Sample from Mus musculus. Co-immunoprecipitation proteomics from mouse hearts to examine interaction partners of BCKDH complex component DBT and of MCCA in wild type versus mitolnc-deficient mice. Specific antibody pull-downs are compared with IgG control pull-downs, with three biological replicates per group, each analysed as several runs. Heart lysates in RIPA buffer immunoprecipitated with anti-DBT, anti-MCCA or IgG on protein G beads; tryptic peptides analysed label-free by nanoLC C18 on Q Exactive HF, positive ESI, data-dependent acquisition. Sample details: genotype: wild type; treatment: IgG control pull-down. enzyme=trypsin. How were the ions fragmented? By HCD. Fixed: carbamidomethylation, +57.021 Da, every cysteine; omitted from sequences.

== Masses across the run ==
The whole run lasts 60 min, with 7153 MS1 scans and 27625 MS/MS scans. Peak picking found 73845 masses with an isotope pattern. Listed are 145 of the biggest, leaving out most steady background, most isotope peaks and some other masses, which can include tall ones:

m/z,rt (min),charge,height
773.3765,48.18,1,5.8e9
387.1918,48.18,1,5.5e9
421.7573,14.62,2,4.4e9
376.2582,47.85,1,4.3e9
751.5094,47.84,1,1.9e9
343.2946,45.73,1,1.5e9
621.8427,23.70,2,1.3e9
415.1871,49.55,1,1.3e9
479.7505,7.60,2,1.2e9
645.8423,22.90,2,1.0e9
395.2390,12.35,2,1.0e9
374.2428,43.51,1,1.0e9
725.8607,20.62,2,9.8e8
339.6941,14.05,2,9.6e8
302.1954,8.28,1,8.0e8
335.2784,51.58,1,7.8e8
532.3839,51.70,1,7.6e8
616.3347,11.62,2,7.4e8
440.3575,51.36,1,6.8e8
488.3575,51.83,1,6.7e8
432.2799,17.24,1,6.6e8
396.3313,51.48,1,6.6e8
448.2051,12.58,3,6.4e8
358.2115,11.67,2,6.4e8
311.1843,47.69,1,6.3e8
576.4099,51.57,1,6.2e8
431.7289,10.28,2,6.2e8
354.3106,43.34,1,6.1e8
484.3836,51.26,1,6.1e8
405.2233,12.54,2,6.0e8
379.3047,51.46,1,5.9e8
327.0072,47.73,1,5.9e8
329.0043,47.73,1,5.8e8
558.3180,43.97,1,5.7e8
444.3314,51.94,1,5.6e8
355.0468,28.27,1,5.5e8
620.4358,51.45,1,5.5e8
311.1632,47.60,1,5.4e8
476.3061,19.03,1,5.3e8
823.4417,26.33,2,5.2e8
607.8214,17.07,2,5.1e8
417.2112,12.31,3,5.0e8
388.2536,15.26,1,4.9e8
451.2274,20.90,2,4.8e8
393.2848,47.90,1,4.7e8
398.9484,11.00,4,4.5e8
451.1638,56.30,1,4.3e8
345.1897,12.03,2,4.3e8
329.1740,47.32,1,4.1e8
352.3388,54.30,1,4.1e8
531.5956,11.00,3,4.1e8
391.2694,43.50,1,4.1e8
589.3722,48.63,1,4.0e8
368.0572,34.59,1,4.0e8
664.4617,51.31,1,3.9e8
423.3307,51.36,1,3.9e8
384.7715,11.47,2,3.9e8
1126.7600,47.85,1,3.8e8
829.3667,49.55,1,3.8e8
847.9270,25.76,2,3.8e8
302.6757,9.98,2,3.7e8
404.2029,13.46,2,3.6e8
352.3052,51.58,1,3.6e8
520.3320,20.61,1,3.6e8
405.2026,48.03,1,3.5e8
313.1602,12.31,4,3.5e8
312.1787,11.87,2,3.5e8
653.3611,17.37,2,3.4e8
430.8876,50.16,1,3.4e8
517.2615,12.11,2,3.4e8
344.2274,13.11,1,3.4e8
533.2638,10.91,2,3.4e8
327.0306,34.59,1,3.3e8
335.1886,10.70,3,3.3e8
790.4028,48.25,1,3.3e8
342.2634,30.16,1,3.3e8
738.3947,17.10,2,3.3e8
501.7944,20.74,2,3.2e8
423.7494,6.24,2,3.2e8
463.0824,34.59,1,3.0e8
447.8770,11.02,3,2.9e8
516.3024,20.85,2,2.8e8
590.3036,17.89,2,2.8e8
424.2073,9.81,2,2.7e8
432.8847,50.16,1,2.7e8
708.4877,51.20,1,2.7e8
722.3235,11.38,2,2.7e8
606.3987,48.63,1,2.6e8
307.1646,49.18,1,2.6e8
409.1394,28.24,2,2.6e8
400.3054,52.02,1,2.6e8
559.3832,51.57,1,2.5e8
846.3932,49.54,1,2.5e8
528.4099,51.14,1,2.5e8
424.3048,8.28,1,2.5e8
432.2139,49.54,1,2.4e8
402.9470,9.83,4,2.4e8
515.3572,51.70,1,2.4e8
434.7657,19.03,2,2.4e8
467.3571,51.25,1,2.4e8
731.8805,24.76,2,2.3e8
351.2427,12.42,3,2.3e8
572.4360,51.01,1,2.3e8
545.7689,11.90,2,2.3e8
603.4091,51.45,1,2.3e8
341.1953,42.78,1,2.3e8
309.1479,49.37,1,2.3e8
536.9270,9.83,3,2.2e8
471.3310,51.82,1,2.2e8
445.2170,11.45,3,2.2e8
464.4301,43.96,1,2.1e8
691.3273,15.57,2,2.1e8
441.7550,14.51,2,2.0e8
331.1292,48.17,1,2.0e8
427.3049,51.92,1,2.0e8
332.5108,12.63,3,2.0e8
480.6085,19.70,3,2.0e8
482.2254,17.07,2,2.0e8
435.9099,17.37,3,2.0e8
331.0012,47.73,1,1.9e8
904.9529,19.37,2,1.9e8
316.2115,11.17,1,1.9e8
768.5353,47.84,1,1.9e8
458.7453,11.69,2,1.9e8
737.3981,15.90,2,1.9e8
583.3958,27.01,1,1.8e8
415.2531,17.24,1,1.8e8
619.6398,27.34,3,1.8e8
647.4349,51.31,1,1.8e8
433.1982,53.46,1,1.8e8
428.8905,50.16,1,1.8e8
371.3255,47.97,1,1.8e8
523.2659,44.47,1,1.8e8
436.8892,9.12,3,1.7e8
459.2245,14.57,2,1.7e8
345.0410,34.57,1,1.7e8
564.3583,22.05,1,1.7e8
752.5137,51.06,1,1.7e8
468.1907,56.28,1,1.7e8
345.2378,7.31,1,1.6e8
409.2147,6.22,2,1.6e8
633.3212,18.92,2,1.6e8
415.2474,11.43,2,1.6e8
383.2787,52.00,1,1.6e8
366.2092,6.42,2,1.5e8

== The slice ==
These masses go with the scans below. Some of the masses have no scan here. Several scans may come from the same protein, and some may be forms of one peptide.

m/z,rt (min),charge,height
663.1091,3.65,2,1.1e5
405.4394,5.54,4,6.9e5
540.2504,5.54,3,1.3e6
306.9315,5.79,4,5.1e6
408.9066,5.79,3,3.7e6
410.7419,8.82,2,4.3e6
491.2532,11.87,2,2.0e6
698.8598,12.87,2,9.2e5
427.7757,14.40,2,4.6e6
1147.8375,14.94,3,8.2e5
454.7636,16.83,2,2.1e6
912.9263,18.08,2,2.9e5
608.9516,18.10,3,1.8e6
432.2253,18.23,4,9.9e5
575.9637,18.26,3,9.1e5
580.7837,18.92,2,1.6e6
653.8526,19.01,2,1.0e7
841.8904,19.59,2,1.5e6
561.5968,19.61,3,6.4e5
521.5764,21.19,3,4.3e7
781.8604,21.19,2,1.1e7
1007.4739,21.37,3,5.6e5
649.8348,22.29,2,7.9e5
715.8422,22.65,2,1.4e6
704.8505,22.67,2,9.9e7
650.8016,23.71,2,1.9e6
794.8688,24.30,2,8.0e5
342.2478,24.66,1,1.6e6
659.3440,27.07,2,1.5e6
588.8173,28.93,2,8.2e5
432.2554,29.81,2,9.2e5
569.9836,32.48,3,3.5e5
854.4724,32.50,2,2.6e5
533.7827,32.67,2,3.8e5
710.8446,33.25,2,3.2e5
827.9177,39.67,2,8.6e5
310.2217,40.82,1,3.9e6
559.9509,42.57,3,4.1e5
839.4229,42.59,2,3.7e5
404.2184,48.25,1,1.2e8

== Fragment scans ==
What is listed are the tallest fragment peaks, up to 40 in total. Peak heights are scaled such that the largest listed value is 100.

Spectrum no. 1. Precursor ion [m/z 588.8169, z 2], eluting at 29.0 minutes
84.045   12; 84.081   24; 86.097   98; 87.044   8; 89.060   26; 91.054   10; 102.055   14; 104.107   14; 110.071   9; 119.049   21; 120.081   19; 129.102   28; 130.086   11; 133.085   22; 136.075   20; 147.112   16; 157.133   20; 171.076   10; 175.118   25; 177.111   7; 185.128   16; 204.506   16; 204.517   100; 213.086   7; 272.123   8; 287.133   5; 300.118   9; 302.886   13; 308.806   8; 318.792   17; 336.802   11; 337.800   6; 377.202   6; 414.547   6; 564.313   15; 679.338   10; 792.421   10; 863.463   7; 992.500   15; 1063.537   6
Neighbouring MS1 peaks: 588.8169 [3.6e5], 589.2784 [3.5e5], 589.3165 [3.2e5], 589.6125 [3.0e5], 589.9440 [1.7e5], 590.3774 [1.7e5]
Putative peptide: LAEALDLFER
Estimated confidence: very high
Assignments:
175.118	y1
564.313	y4
679.338	y5
792.421	y6
863.463	y7
992.500	y8
1063.537	y9
185.128	b2
287.133	y2-NH3
157.133	a2
272.123	AEA internal
84.045	imm E-H2O
86.097	imm L/I
102.055	imm E
120.081	imm F

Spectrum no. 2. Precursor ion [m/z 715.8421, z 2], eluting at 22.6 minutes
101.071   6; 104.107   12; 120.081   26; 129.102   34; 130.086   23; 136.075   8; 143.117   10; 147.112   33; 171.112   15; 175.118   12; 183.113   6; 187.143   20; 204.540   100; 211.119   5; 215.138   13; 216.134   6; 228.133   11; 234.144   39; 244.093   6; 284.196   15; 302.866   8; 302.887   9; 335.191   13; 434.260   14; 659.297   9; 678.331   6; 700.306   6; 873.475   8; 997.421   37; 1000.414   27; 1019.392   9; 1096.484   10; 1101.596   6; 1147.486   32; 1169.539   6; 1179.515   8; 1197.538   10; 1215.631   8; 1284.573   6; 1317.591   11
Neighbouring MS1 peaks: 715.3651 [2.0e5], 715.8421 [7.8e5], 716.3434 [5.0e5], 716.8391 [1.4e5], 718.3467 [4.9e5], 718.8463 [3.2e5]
Putative peptide: IGIFGQDEDVTSK and a sodium ion in place of a proton (+21.982 Da), position not fixed by the fragments
Estimated confidence: high
Assignments:
147.112	y1
234.144	y2
335.191	y3
434.260	y4
700.306	y6
1000.414	y9
1147.486	y10
1317.591	y12
659.297	y12++
171.112	b2
284.196	b3
997.421	b9
1096.484	b10
1197.538	b11
1284.573	b12
129.102	y1-H2O
130.086	y1-NH3
216.134	y2-H2O
1179.515	b11-H2O
143.117	a2
1169.539	a11
244.093	QD internal
101.071	imm Q
120.081	imm F

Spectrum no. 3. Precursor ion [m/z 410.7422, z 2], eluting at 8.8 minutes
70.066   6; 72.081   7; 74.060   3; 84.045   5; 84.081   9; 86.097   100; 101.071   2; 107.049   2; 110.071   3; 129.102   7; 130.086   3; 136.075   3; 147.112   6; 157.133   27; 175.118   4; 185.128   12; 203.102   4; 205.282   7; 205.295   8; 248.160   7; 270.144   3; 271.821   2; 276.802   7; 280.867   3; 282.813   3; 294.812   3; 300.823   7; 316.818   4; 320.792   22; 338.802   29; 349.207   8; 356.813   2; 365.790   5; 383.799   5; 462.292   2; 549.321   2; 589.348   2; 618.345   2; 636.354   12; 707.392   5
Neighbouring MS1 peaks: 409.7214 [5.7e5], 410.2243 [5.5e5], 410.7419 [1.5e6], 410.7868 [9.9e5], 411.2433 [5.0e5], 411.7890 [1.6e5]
Putative peptide: LASSLTTK
Estimated confidence: very high
Assignments:
147.112	y1
248.160	y2
349.207	y3
462.292	y4
549.321	y5
636.354	y6
707.392	y7
185.128	b2
129.102	y1-H2O
130.086	y1-NH3
618.345	y6-H2O
157.133	a2
203.102	TT internal
74.060	imm T
84.081	imm K-NH3
86.097	imm L/I

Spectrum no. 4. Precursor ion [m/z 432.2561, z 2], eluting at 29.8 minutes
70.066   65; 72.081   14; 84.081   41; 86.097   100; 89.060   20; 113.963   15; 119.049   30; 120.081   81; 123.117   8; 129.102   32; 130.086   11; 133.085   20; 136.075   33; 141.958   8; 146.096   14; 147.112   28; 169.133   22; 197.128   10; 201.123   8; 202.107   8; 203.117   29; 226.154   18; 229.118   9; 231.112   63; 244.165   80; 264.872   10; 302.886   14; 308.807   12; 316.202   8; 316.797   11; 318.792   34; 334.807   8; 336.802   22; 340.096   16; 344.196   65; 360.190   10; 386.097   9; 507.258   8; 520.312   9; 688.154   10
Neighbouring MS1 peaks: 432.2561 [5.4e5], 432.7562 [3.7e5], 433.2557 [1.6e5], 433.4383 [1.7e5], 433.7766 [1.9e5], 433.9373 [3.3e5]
Putative peptide: VMLYPLK
Estimated confidence: moderate
Assignments:
147.112	y1
520.312	y4
231.112	b2
344.196	b3
507.258	b4
129.102	y1-H2O
130.086	y1-NH3
203.117	a2
316.202	a3
70.066	imm P
72.081	imm V
84.081	imm K-NH3
86.097	imm L/I
136.075	imm Y

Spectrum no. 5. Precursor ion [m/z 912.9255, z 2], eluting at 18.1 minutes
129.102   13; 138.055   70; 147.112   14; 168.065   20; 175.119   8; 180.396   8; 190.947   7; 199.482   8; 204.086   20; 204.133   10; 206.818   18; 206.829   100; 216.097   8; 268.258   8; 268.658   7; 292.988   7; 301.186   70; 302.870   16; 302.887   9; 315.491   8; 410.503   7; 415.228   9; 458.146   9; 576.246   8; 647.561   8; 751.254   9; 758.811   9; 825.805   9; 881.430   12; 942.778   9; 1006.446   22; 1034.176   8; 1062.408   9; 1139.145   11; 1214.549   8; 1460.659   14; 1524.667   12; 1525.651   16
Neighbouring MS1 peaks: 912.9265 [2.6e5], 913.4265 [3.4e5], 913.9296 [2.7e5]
Putative peptide: TEFDREIDM(ox)GSLNPGK
Estimated confidence: high
Assignments:
147.112	y1
204.133	y2
301.186	y3
415.228	y4
1006.446	b8
1524.667	b13
129.102	y1-H2O
1460.659	b13-CH4SO

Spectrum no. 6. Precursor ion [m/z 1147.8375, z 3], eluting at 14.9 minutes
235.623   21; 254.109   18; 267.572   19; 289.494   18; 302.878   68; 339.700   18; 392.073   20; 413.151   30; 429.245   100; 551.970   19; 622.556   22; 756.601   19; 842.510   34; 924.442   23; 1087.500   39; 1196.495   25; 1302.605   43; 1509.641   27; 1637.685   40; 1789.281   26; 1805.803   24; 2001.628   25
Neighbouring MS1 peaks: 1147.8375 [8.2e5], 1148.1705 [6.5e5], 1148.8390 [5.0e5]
Putative peptide: ASYSSGYQSHQGQQQPYNQSQYSSYGTPQGK
Estimated confidence: low
Assignments:
429.245	y4
924.442	y9
1087.500	y10
1302.605	y12
1196.495	b11
1509.641	b14
1637.685	b15

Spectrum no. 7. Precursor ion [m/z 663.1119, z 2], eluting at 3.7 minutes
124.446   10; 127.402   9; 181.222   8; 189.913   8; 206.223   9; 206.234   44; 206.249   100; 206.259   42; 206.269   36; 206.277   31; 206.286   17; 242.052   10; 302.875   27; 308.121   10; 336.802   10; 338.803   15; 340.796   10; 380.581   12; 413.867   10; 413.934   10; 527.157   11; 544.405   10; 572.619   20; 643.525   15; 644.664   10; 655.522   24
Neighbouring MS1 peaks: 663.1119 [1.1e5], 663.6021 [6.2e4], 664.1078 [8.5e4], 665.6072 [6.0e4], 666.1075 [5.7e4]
Putative peptide: unassigned

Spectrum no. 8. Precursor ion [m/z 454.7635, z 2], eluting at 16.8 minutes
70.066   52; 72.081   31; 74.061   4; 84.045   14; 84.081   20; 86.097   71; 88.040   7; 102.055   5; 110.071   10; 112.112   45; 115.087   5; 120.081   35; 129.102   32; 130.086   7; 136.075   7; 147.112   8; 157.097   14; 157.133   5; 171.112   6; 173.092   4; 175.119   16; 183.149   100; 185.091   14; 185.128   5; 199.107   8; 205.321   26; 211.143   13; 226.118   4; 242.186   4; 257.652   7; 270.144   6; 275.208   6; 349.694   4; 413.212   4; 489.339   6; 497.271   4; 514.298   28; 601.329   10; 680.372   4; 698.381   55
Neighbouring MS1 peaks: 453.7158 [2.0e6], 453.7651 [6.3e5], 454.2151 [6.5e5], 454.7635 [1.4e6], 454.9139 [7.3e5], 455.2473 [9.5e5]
Putative peptide: unassigned

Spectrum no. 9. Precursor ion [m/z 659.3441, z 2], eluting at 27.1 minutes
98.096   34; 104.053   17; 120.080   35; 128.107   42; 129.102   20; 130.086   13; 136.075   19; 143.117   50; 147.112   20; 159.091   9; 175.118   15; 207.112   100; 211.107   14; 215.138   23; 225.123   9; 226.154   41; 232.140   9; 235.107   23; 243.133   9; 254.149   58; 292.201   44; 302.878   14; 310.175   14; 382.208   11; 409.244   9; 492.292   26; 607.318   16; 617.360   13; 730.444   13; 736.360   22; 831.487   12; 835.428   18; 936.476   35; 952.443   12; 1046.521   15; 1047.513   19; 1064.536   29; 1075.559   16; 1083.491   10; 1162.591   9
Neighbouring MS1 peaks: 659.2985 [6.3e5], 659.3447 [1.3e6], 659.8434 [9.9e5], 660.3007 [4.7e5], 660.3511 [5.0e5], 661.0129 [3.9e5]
Putative peptide: (ac)-LSDETLLEISR
Estimated confidence: moderate
Assignments:
175.118	y1
617.360	y5
730.444	y6
831.487	y7
1075.559	y9
1162.591	y10
243.133	b2
225.123	b2-H2O
128.107	a1
215.138	a2

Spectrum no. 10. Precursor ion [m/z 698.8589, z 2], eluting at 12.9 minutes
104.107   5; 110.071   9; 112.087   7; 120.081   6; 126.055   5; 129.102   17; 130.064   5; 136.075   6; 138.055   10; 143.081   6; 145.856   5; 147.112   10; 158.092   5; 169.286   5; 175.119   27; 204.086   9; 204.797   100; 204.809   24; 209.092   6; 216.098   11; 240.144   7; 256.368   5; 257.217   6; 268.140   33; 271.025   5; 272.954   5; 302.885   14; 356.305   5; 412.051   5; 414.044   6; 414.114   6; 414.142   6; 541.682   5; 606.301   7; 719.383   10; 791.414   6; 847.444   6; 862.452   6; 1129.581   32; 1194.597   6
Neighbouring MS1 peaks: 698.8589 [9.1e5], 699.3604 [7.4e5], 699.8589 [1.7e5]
Putative peptide: (pyro)-QRPGQQIATCVR
Estimated confidence: very high
Assignments:
175.119	y1
606.301	y5
719.383	y6
847.444	y7
1129.581	y10
268.140	b2
791.414	b7
862.452	b8
158.092	y1-NH3
240.144	a2
112.087	imm R-NH3

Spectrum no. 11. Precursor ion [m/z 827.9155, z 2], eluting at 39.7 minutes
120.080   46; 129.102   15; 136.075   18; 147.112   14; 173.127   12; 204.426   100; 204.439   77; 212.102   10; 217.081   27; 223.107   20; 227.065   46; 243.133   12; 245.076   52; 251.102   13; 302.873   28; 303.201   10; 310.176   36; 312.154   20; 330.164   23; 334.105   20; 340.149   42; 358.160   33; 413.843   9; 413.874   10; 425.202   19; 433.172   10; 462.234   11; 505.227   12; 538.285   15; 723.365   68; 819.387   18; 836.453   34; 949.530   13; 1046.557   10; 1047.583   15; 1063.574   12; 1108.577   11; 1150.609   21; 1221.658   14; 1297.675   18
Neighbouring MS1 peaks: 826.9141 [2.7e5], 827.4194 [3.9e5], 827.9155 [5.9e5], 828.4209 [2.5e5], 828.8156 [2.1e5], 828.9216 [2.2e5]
Putative peptide: (ac)-DSIFSNLIGQLDYK
Estimated confidence: high
Assignments:
147.112	y1
310.176	y2
425.202	y3
538.285	y4
723.365	y6
836.453	y7
949.530	y8
1063.574	y9
1150.609	y10
1297.675	y11
245.076	b2
358.160	b3
505.227	b4
819.387	b7
129.102	y1-H2O
1046.557	y9-NH3
227.065	b2-H2O
340.149	b3-H2O
217.081	a2
330.164	a3
462.234	IFSN internal
120.080	imm F
136.075	imm Y

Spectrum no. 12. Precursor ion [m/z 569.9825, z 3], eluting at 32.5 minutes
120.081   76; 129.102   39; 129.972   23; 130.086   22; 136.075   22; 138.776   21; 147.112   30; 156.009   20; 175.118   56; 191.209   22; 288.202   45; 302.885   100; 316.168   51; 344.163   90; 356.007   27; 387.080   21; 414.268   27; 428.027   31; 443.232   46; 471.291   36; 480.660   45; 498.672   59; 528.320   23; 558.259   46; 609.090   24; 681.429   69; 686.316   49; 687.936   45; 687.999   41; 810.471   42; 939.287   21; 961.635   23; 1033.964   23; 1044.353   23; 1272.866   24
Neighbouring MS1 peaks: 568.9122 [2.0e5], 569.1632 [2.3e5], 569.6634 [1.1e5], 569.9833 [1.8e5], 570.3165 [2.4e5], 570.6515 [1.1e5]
Putative peptide: (+26)-M(ox)GLVDQLVEPLGPGIK
Estimated confidence: high
Assignments:
147.112	y1
414.268	y4
471.291	y5
681.429	y7
810.471	y8
344.163	b3
443.232	b4
558.259	b5
686.316	b6
129.102	y1-H2O
130.086	y1-NH3
316.168	a3

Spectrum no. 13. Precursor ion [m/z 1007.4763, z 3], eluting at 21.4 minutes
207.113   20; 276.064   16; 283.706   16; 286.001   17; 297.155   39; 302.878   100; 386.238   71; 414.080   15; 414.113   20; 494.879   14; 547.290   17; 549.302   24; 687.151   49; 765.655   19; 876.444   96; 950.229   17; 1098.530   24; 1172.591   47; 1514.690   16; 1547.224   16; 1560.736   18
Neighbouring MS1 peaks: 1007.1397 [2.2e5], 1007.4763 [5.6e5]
Putative peptide: SFQALHTANQM(ox)VNICDPAQPETYPAAK as its M+2 isotope
Estimated confidence: high
Assignments:
386.238	y4
549.302	y5
876.444	y8
1172.591	y11
1560.736	y14
547.290	b5
1098.530	b10
207.113	a2
276.064	CD internal
297.155	PAQ internal

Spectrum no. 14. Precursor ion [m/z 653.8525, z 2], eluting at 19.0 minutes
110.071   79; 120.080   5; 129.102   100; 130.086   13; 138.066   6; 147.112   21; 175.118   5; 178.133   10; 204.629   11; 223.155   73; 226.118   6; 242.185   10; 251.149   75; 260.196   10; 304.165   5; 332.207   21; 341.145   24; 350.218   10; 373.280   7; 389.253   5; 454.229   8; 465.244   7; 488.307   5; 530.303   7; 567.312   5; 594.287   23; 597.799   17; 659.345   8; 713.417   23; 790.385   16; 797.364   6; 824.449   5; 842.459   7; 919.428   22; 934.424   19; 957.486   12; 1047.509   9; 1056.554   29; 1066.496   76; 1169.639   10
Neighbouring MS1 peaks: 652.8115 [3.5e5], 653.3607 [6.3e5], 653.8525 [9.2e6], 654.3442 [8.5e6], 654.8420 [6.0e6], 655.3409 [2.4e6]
Putative peptide: HLVDEPQN(deam)LIK
Estimated confidence: high
Assignments:
147.112	y1
260.196	y2
373.280	y3
488.307	y4
713.417	y6
842.459	y7
957.486	y8
1056.554	y9
1169.639	y10
251.149	b2
350.218	b3
465.244	b4
594.287	b5
934.424	b8
1047.509	b9
129.102	y1-H2O
130.086	y1-NH3
242.185	y2-H2O
824.449	y7-H2O
332.207	b3-H2O
223.155	a2
226.118	PQ internal
341.145	PQN(deam) internal
454.229	PQN(deam)L internal
567.312	PQN(deam)LI internal
110.071	imm H

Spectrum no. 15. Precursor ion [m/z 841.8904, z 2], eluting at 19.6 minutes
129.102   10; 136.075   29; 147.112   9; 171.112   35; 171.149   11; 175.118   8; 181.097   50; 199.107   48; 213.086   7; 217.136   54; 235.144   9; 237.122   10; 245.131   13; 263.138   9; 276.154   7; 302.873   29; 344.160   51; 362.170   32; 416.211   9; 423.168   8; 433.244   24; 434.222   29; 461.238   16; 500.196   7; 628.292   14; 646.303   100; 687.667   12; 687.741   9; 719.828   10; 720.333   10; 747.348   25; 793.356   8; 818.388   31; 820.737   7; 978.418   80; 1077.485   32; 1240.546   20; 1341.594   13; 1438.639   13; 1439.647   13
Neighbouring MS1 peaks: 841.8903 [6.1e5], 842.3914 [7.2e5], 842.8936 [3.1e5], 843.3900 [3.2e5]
Putative peptide: MLPTYVCATPDGTEK
Estimated confidence: very high
Assignments:
147.112	y1
276.154	y2
434.222	y4
646.303	y6
747.348	y7
818.388	y8
978.418	y9
1077.485	y10
1240.546	y11
1341.594	y12
1438.639	y13
719.828	y13++
245.131	b2
129.102	y1-H2O
416.211	y4-H2O
628.292	y6-H2O
217.136	a2
171.112	PT-CO internal
181.097	PT-H2O internal
199.107	PT internal
213.086	PD internal
235.144	YV-CO internal
263.138	YV internal
344.160	PTY-H2O internal
362.170	PTY internal
423.168	YVC internal
461.238	PTYV internal
500.196	PDGTE internal
136.075	imm Y
720.333	y13++ M+1
1439.647	y13 M+1

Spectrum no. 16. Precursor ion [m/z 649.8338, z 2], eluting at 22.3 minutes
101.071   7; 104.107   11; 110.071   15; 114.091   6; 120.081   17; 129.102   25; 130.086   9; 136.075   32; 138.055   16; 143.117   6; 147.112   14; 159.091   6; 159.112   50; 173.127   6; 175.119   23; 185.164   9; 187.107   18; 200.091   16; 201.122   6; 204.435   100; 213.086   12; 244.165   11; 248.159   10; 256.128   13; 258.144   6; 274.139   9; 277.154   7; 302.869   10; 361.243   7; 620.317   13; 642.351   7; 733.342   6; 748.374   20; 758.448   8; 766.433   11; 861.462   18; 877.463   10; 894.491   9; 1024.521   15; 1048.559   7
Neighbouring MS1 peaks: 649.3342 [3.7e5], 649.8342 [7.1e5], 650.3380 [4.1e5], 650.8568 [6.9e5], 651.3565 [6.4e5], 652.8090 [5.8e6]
Putative peptide: SVAM(ox)QYLELTK
Estimated confidence: very high
Assignments:
147.112	y1
248.159	y2
361.243	y3
766.433	y6
894.491	y7
187.107	b2
258.144	b3
129.102	y1-H2O
130.086	y1-NH3
877.463	y7-NH3
1048.559	y9-CH4SO
159.112	a2
101.071	imm Q
136.075	imm Y

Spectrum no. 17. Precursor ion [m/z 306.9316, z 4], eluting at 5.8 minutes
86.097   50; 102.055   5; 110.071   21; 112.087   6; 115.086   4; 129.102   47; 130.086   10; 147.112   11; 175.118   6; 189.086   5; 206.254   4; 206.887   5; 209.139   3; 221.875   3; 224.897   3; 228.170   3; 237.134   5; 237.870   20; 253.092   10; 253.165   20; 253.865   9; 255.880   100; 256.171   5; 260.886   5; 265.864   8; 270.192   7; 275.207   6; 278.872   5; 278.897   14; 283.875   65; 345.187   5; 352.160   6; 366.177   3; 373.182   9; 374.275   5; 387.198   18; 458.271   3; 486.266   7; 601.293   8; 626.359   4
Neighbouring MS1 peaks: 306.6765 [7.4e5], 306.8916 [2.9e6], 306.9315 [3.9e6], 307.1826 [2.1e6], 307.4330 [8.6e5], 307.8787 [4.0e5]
Putative peptide: LRSEIDHVKK
Estimated confidence: very high
Assignments:
147.112	y1
275.207	y2
374.275	y3
256.171	y4++
626.359	y5
270.192	b2
486.266	b4
129.102	y1-H2O
130.086	y1-NH3
253.165	b2-NH3
458.271	a4
352.160	DHV internal
366.177	IDH internal
373.182	RSE internal
86.097	imm L/I
102.055	imm E
110.071	imm H
112.087	imm R-NH3

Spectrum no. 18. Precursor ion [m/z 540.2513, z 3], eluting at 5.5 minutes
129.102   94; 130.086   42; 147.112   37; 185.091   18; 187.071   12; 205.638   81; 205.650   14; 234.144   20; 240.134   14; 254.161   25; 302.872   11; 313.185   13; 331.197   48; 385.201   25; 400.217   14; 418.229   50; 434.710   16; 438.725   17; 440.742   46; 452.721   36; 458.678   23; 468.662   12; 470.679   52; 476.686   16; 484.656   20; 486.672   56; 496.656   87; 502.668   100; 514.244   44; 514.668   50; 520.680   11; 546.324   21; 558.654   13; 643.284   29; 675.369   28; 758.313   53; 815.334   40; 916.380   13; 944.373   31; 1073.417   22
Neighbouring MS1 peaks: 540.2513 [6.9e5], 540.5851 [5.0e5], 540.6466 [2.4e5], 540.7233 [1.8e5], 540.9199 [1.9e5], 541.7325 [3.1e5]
Putative peptide: RPMEEDGEEKSPSK
Estimated confidence: very high
Assignments:
147.112	y1
234.144	y2
331.197	y3
418.229	y4
546.324	y5
675.369	y6
254.161	b2
385.201	b3
514.244	b4
643.284	b5
758.313	b6
815.334	b7
944.373	b8
1073.417	b9
129.102	y1-H2O
130.086	y1-NH3
313.185	y3-H2O
400.217	y4-H2O
916.380	a8
185.091	SP internal
187.071	GE internal

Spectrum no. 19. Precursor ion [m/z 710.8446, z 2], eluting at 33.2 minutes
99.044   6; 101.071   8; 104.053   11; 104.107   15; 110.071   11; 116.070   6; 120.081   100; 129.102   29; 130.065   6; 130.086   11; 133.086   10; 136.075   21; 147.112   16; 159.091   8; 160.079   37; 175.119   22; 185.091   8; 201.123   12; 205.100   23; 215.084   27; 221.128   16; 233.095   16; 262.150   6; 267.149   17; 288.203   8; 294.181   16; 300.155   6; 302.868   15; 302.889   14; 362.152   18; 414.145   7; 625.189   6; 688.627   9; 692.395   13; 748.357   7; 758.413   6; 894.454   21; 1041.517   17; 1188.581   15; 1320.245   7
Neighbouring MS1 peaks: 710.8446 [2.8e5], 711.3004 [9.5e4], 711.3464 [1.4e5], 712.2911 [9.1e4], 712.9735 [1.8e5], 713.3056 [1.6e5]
Putative peptide: MTFFSDGELVFK
Estimated confidence: very high
Assignments:
147.112	y1
294.181	y2
692.395	y6
894.454	y8
1041.517	y9
1188.581	y10
233.095	b2
129.102	y1-H2O
130.086	y1-NH3
215.084	b2-H2O
362.152	b3-H2O
205.100	a2
300.155	GEL internal
104.053	imm M
120.081	imm F

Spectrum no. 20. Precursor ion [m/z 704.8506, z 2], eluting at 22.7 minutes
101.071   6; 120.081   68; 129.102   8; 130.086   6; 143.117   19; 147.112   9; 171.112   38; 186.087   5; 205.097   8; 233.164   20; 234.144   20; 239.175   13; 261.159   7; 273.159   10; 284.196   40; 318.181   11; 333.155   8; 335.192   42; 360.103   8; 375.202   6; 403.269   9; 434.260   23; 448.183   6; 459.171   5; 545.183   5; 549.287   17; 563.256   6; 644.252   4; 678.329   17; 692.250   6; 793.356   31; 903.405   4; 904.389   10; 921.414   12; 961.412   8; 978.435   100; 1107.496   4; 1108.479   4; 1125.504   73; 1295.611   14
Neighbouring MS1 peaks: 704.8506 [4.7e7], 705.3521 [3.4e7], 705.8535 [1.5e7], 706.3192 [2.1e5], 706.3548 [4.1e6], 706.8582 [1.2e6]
Against scan 2, this peptide measures about 21.98 Da lighter. Recurring here: that scan's b2, b3, y1, y2, y3 and y4. Moved by the same mass: scan 2's y6 to 678.329, y9 to 978.435, y10 to 1125.504, y12 to 1295.611.
Putative peptide: IGIFGQDEDVTSK
Estimated confidence: very high
Assignments:
147.112	y1
234.144	y2
335.192	y3
434.260	y4
549.287	y5
678.329	y6
793.356	y7
921.414	y8
978.435	y9
1125.504	y10
563.256	y10++
1295.611	y12
171.112	b2
284.196	b3
129.102	y1-H2O
130.086	y1-NH3
903.405	y8-H2O
904.389	y8-NH3
961.412	y9-NH3
1107.496	y10-H2O
1108.479	y10-NH3
143.117	a2
186.087	GQ internal
205.097	FG internal
233.164	IF-CO internal
261.159	IF internal
318.181	GIF internal
333.155	FGQ internal
360.103	DED internal
375.202	GIFG internal
448.183	FGQD internal
459.171	DEDV internal
101.071	imm Q
120.081	imm F

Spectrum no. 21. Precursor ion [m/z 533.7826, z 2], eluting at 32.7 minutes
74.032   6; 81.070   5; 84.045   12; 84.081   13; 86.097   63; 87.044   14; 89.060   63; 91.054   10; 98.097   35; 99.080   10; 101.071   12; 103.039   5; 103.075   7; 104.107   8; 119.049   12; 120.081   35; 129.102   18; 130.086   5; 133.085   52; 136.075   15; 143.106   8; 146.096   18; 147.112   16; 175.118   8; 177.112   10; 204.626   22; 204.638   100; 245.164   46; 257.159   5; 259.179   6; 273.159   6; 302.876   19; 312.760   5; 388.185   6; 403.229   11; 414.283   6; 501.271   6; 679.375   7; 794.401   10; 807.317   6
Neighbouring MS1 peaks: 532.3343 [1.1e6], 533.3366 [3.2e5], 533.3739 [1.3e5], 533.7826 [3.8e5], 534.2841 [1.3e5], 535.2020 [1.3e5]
Putative peptide: (+26)-FVDLYGAQK
Estimated confidence: moderate
Assignments:
147.112	y1
403.229	y4
679.375	y6
794.401	y7
273.159	b2
388.185	b3
501.271	b4
129.102	y1-H2O
130.086	y1-NH3
257.159	y2-H2O
146.096	a1
245.164	a2
84.045	imm Q-NH3
84.081	imm K-NH3
86.097	imm L/I
101.071	imm Q
120.081	imm F
136.075	imm Y

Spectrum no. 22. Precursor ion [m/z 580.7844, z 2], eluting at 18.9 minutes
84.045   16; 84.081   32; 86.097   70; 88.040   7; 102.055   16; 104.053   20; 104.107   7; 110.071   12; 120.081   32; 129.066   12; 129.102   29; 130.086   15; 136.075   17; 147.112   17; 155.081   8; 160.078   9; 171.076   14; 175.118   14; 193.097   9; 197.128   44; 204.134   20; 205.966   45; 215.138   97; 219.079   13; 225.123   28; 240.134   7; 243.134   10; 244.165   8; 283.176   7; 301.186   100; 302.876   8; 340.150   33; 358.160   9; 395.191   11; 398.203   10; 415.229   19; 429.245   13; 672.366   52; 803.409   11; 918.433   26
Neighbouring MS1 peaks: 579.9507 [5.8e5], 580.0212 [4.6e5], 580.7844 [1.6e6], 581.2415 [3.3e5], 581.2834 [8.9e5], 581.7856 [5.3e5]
Against scan 5, the neutral mass is about 664.28 Da lighter. Shared peaks include scan 5's y1, y2, y3 and y4.
Putative peptide: EIDMGSLNPGK
Estimated confidence: very high
Assignments:
147.112	y1
204.134	y2
301.186	y3
415.229	y4
672.366	y7
803.409	y8
918.433	y9
243.134	b2
358.160	b3
129.102	y1-H2O
130.086	y1-NH3
283.176	y3-H2O
398.203	y4-NH3
225.123	b2-H2O
340.150	b3-H2O
102.055	a1
215.138	a2
155.081	PG internal
84.045	imm E-H2O
84.081	imm K-NH3
86.097	imm L/I
88.040	imm D
104.053	imm M

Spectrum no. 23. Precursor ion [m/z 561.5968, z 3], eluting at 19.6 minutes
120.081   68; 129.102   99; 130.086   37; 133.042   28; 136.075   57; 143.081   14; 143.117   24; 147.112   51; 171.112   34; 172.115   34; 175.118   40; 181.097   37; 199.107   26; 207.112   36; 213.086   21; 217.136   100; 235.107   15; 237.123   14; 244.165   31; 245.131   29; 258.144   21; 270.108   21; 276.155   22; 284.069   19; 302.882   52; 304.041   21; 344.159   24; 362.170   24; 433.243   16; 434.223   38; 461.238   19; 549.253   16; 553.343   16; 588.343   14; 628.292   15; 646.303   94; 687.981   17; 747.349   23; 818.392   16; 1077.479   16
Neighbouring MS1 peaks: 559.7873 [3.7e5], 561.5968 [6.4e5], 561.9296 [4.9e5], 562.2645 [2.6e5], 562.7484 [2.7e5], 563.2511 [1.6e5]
The same neutral mass as scan 15, in a different charge state and at about the same time. The peaks in common include that scan's b2, y1, y2, y4, y6, y7, y8 and y10.
Putative peptide: MLPTYVCATPDGTEK
Estimated confidence: very high
Assignments:
147.112	y1
276.155	y2
434.223	y4
549.253	y5
646.303	y6
747.349	y7
818.392	y8
1077.479	y10
245.131	b2
129.102	y1-H2O
130.086	y1-NH3
258.144	y2-H2O
628.292	y6-H2O
217.136	a2
171.112	PT-CO internal
181.097	PT-H2O internal
199.107	PT internal
213.086	PD internal
270.108	PDG internal
344.159	PTY-H2O internal
362.170	PTY internal
461.238	PTYV internal
133.042	imm C(cam)
136.075	imm Y

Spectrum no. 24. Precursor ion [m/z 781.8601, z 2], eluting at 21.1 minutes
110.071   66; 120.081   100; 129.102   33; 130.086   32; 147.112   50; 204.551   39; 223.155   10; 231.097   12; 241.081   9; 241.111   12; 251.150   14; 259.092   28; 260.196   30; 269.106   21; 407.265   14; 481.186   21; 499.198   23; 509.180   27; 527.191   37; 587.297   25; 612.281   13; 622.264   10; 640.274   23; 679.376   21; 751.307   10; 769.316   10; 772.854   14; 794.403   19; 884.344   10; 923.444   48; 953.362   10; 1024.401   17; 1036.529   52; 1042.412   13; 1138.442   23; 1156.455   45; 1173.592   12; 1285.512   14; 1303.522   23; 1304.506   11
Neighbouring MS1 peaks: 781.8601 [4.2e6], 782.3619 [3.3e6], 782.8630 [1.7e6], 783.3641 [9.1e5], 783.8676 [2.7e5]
Putative peptide: EEMHLEDSANFIK
Estimated confidence: very high
Assignments:
147.112	y1
260.196	y2
407.265	y3
679.376	y6
794.403	y7
923.444	y8
1036.529	y9
1173.592	y10
587.297	y10++
259.092	b2
527.191	b4
640.274	b5
769.316	b6
884.344	b7
1042.412	b9
1156.455	b10
1303.522	b11
129.102	y1-H2O
130.086	y1-NH3
241.081	b2-H2O
509.180	b4-H2O
622.264	b5-H2O
751.307	b6-H2O
953.362	b8-H2O
1024.401	b9-H2O
1138.442	b10-H2O
1285.512	b11-H2O
231.097	a2
499.198	a4
612.281	a5
772.854	parent-H2O++
223.155	HL-CO internal
241.111	MH-CO internal
251.150	HL internal
269.106	MH internal
110.071	imm H
120.081	imm F

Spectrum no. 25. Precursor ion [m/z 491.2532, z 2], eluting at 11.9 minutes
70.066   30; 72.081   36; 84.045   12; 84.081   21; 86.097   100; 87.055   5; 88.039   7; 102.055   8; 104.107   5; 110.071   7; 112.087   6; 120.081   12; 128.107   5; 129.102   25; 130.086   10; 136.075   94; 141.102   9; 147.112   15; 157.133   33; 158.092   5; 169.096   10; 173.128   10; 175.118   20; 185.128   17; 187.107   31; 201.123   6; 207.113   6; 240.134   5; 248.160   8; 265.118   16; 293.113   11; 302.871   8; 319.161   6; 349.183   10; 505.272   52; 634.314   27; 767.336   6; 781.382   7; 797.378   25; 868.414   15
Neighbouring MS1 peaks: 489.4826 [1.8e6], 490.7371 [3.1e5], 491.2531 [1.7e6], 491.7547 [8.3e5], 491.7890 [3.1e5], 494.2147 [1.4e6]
Putative peptide: LAYEGVSSR
Estimated confidence: very high
Assignments:
175.118	y1
349.183	y3
505.272	y5
634.314	y6
797.378	y7
868.414	y8
185.128	b2
158.092	y1-NH3
157.133	a2
169.096	VS-H2O internal
187.107	VS internal
265.118	YE-CO internal
293.113	YE internal
72.081	imm V
84.045	imm E-H2O
86.097	imm L/I
102.055	imm E
112.087	imm R-NH3
136.075	imm Y

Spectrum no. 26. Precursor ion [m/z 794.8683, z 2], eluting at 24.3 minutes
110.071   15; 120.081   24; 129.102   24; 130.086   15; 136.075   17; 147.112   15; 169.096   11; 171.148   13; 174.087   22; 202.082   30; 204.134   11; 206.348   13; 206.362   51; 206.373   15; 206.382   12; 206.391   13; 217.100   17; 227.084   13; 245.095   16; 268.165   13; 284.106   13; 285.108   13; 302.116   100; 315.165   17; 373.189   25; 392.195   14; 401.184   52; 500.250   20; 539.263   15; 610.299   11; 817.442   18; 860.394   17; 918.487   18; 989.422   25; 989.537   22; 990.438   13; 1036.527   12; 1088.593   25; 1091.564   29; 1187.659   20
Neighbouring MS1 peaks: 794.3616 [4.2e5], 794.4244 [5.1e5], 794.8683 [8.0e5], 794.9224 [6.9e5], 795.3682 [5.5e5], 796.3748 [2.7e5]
Putative peptide: (+26)-EEMHLEDSANFIK
Estimated confidence: very low
Assignments:
147.112	y1
1036.527	y9
285.108	b2
129.102	y1-H2O
130.086	y1-NH3
110.071	imm H
120.081	imm F

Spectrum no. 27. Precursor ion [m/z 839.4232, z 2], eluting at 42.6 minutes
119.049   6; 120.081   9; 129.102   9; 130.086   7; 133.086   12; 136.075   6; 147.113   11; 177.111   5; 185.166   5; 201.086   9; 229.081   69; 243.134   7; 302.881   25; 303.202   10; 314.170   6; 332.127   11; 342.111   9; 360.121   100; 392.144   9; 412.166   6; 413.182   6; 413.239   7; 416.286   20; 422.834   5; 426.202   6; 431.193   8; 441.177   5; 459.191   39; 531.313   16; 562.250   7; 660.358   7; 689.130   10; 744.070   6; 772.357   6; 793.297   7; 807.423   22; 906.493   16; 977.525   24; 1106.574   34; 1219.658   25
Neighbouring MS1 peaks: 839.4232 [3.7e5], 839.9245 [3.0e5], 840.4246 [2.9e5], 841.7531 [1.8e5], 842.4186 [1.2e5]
Putative peptide: (ac)-ADMVIEAVFEDLGVK
Estimated confidence: high
Assignments:
147.113	y1
303.202	y3
416.286	y4
531.313	y5
660.358	y6
807.423	y7
906.493	y8
977.525	y9
1106.574	y10
1219.658	y11
229.081	b2
360.121	b3
459.191	b4
772.357	b7
129.102	y1-H2O
130.086	y1-NH3
342.111	b3-H2O
441.177	b4-H2O
201.086	a2
332.127	a3
431.193	a4
243.134	IE internal
314.170	IEA internal
392.144	FED internal
413.239	VIEA internal
120.081	imm F

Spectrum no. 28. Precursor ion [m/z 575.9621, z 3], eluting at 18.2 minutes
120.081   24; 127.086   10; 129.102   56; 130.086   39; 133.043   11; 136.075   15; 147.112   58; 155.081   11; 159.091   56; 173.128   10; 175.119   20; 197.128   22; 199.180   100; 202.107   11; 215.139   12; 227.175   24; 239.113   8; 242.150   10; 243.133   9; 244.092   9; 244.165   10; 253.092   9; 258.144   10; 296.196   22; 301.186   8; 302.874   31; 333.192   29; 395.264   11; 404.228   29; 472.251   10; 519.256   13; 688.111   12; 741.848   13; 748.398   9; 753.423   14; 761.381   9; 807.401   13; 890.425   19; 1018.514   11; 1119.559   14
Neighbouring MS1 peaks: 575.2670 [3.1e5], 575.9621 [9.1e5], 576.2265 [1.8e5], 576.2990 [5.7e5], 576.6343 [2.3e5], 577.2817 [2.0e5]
Putative peptide: LLQDHTKEELDAWK
Estimated confidence: very high
Assignments:
147.112	y1
333.192	y2
404.228	y3
519.256	y4
761.381	y6
890.425	y7
1018.514	y8
1119.559	y9
227.175	b2
129.102	y1-H2O
130.086	y1-NH3
741.848	y12-NH3++
199.180	a2
215.139	EL-CO internal
239.113	HT internal
242.150	LQ internal
243.133	EL internal
244.092	QD internal
253.092	DH internal
258.144	KE internal
159.091	imm W

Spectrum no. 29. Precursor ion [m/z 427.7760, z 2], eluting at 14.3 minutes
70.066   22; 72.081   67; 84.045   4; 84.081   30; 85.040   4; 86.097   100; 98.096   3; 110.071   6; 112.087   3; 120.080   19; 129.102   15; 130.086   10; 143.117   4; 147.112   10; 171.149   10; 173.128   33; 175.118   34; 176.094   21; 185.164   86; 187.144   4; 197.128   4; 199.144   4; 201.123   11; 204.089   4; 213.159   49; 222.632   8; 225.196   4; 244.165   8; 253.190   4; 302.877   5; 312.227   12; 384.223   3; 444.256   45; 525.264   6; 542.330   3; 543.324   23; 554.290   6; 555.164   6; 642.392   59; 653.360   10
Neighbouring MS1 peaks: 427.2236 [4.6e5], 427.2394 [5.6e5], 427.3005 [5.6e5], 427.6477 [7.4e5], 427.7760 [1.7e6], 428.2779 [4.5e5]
Putative peptide: VIVVPTAR
Estimated confidence: very high
Assignments:
175.118	y1
444.256	y4
222.632	y4++
543.324	y5
642.392	y6
213.159	b2
312.227	b3
185.164	a2
171.149	VV-CO internal
197.128	VP internal
199.144	VV internal
70.066	imm P
72.081	imm V
86.097	imm L/I
112.087	imm R-NH3

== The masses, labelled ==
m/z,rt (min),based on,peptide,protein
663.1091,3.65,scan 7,unknown,-
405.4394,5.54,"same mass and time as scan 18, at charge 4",RPMEEDGEEKSPSK,Ilf3
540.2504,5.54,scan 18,RPMEEDGEEKSPSK,Ilf3
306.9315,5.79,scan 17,LRSEIDHVKK,"KRT6A of Homo sapiens (or a close relative), a contaminant"
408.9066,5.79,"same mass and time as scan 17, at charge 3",LRSEIDHVKK,"KRT6A of Homo sapiens (or a close relative), a contaminant"
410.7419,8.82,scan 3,LASSLTTK,Uqcrc2
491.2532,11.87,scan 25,LAYEGVSSR,Nlrx1
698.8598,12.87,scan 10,(pyro)-QRPGQQIATCVR,Csde1
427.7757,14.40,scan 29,VIVVPTAR,Iars2
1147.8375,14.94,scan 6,ASYSSGYQSHQGQQQPYNQSQYSSYGTPQGK (uncertain),"Ilf3, if the peptide is right"
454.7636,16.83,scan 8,unknown,-
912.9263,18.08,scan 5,TEFDREIDM(ox)GSLNPGK,Hk2
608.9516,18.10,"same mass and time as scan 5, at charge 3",TEFDREIDM(ox)GSLNPGK,Hk2
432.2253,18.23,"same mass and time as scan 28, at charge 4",LLQDHTKEELDAWK,Vwa8
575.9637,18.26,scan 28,LLQDHTKEELDAWK,Vwa8
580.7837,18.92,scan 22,EIDMGSLNPGK,Hk2
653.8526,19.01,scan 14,HLVDEPQN(deam)LIK,"ALB of Bos taurus, a contaminant"
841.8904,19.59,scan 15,MLPTYVCATPDGTEK,Hk2
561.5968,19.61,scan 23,MLPTYVCATPDGTEK,Hk2
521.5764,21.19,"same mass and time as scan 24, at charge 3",EEMHLEDSANFIK,Atp2a2
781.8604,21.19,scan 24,EEMHLEDSANFIK,Atp2a2
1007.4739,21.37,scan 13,SFQALHTANQM(ox)VNICDPAQPETYPAAK as its M+2 isotope,Man2c1
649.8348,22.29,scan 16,SVAM(ox)QYLELTK,Vwa8
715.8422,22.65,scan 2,IGIFGQDEDVTSK with a sodium ion in place of a proton (+21.982 Da); the site is not settled,Atp2a2
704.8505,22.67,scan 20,IGIFGQDEDVTSK,Atp2a2
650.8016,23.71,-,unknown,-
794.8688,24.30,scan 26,(+26)-EEMHLEDSANFIK (only a guess),"Atp2a2, if the peptide is right"
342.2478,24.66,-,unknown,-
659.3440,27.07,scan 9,(ac)-LSDETLLEISR (uncertain),"Hk2, if the peptide is right"
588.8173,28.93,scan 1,LAEALDLFER,Ptcd1
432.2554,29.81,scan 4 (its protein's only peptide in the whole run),VMLYPLK (uncertain),"Gpr165, if the peptide is right (rests on one peptide)"
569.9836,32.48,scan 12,(+26)-M(ox)GLVDQLVEPLGPGIK,Hadha
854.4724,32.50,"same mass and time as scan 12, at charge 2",(+26)-M(ox)GLVDQLVEPLGPGIK,Hadha
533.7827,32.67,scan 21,(+26)-FVDLYGAQK (uncertain),"Hadha, if the peptide is right"
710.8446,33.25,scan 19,MTFFSDGELVFK,Srl
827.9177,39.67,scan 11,(ac)-DSIFSNLIGQLDYK,Hadha
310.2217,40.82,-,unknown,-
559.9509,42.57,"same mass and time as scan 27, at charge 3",(ac)-ADMVIEAVFEDLGVK,Hadha
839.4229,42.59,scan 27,(ac)-ADMVIEAVFEDLGVK,Hadha
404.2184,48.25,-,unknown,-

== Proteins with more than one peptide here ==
- Scans 2, 20 and 24: 2 peptides of Sarcoplasmic/endoplasmic reticulum calcium ATPase 2 (Atp2a2, O55143). These scans cover residues 573-585 and 638-650 of its 1044 residues. Scan 26 may belong here too.
- Scans 5, 15, 22 and 23: 3 peptides of Hexokinase-2 (Hk2, O08528). These scans cover residues 275-290 and 511-525 of its 917 residues. Scan 9 may belong here too.
- Scans 11, 12 and 27: 3 peptides of Trifunctional enzyme subunit alpha, mitochondrial (Hadha, Q8BMS1). These scans cover residues 215-230, 423-436 and 441-455 of its 763 residues. Scan 21 may belong here too.
- Scans 16 and 28: 2 peptides of von Willebrand factor A domain-containing protein 8 (Vwa8, Q8CC88). These scans cover residues 117-127 and 214-227 of its 1905 residues.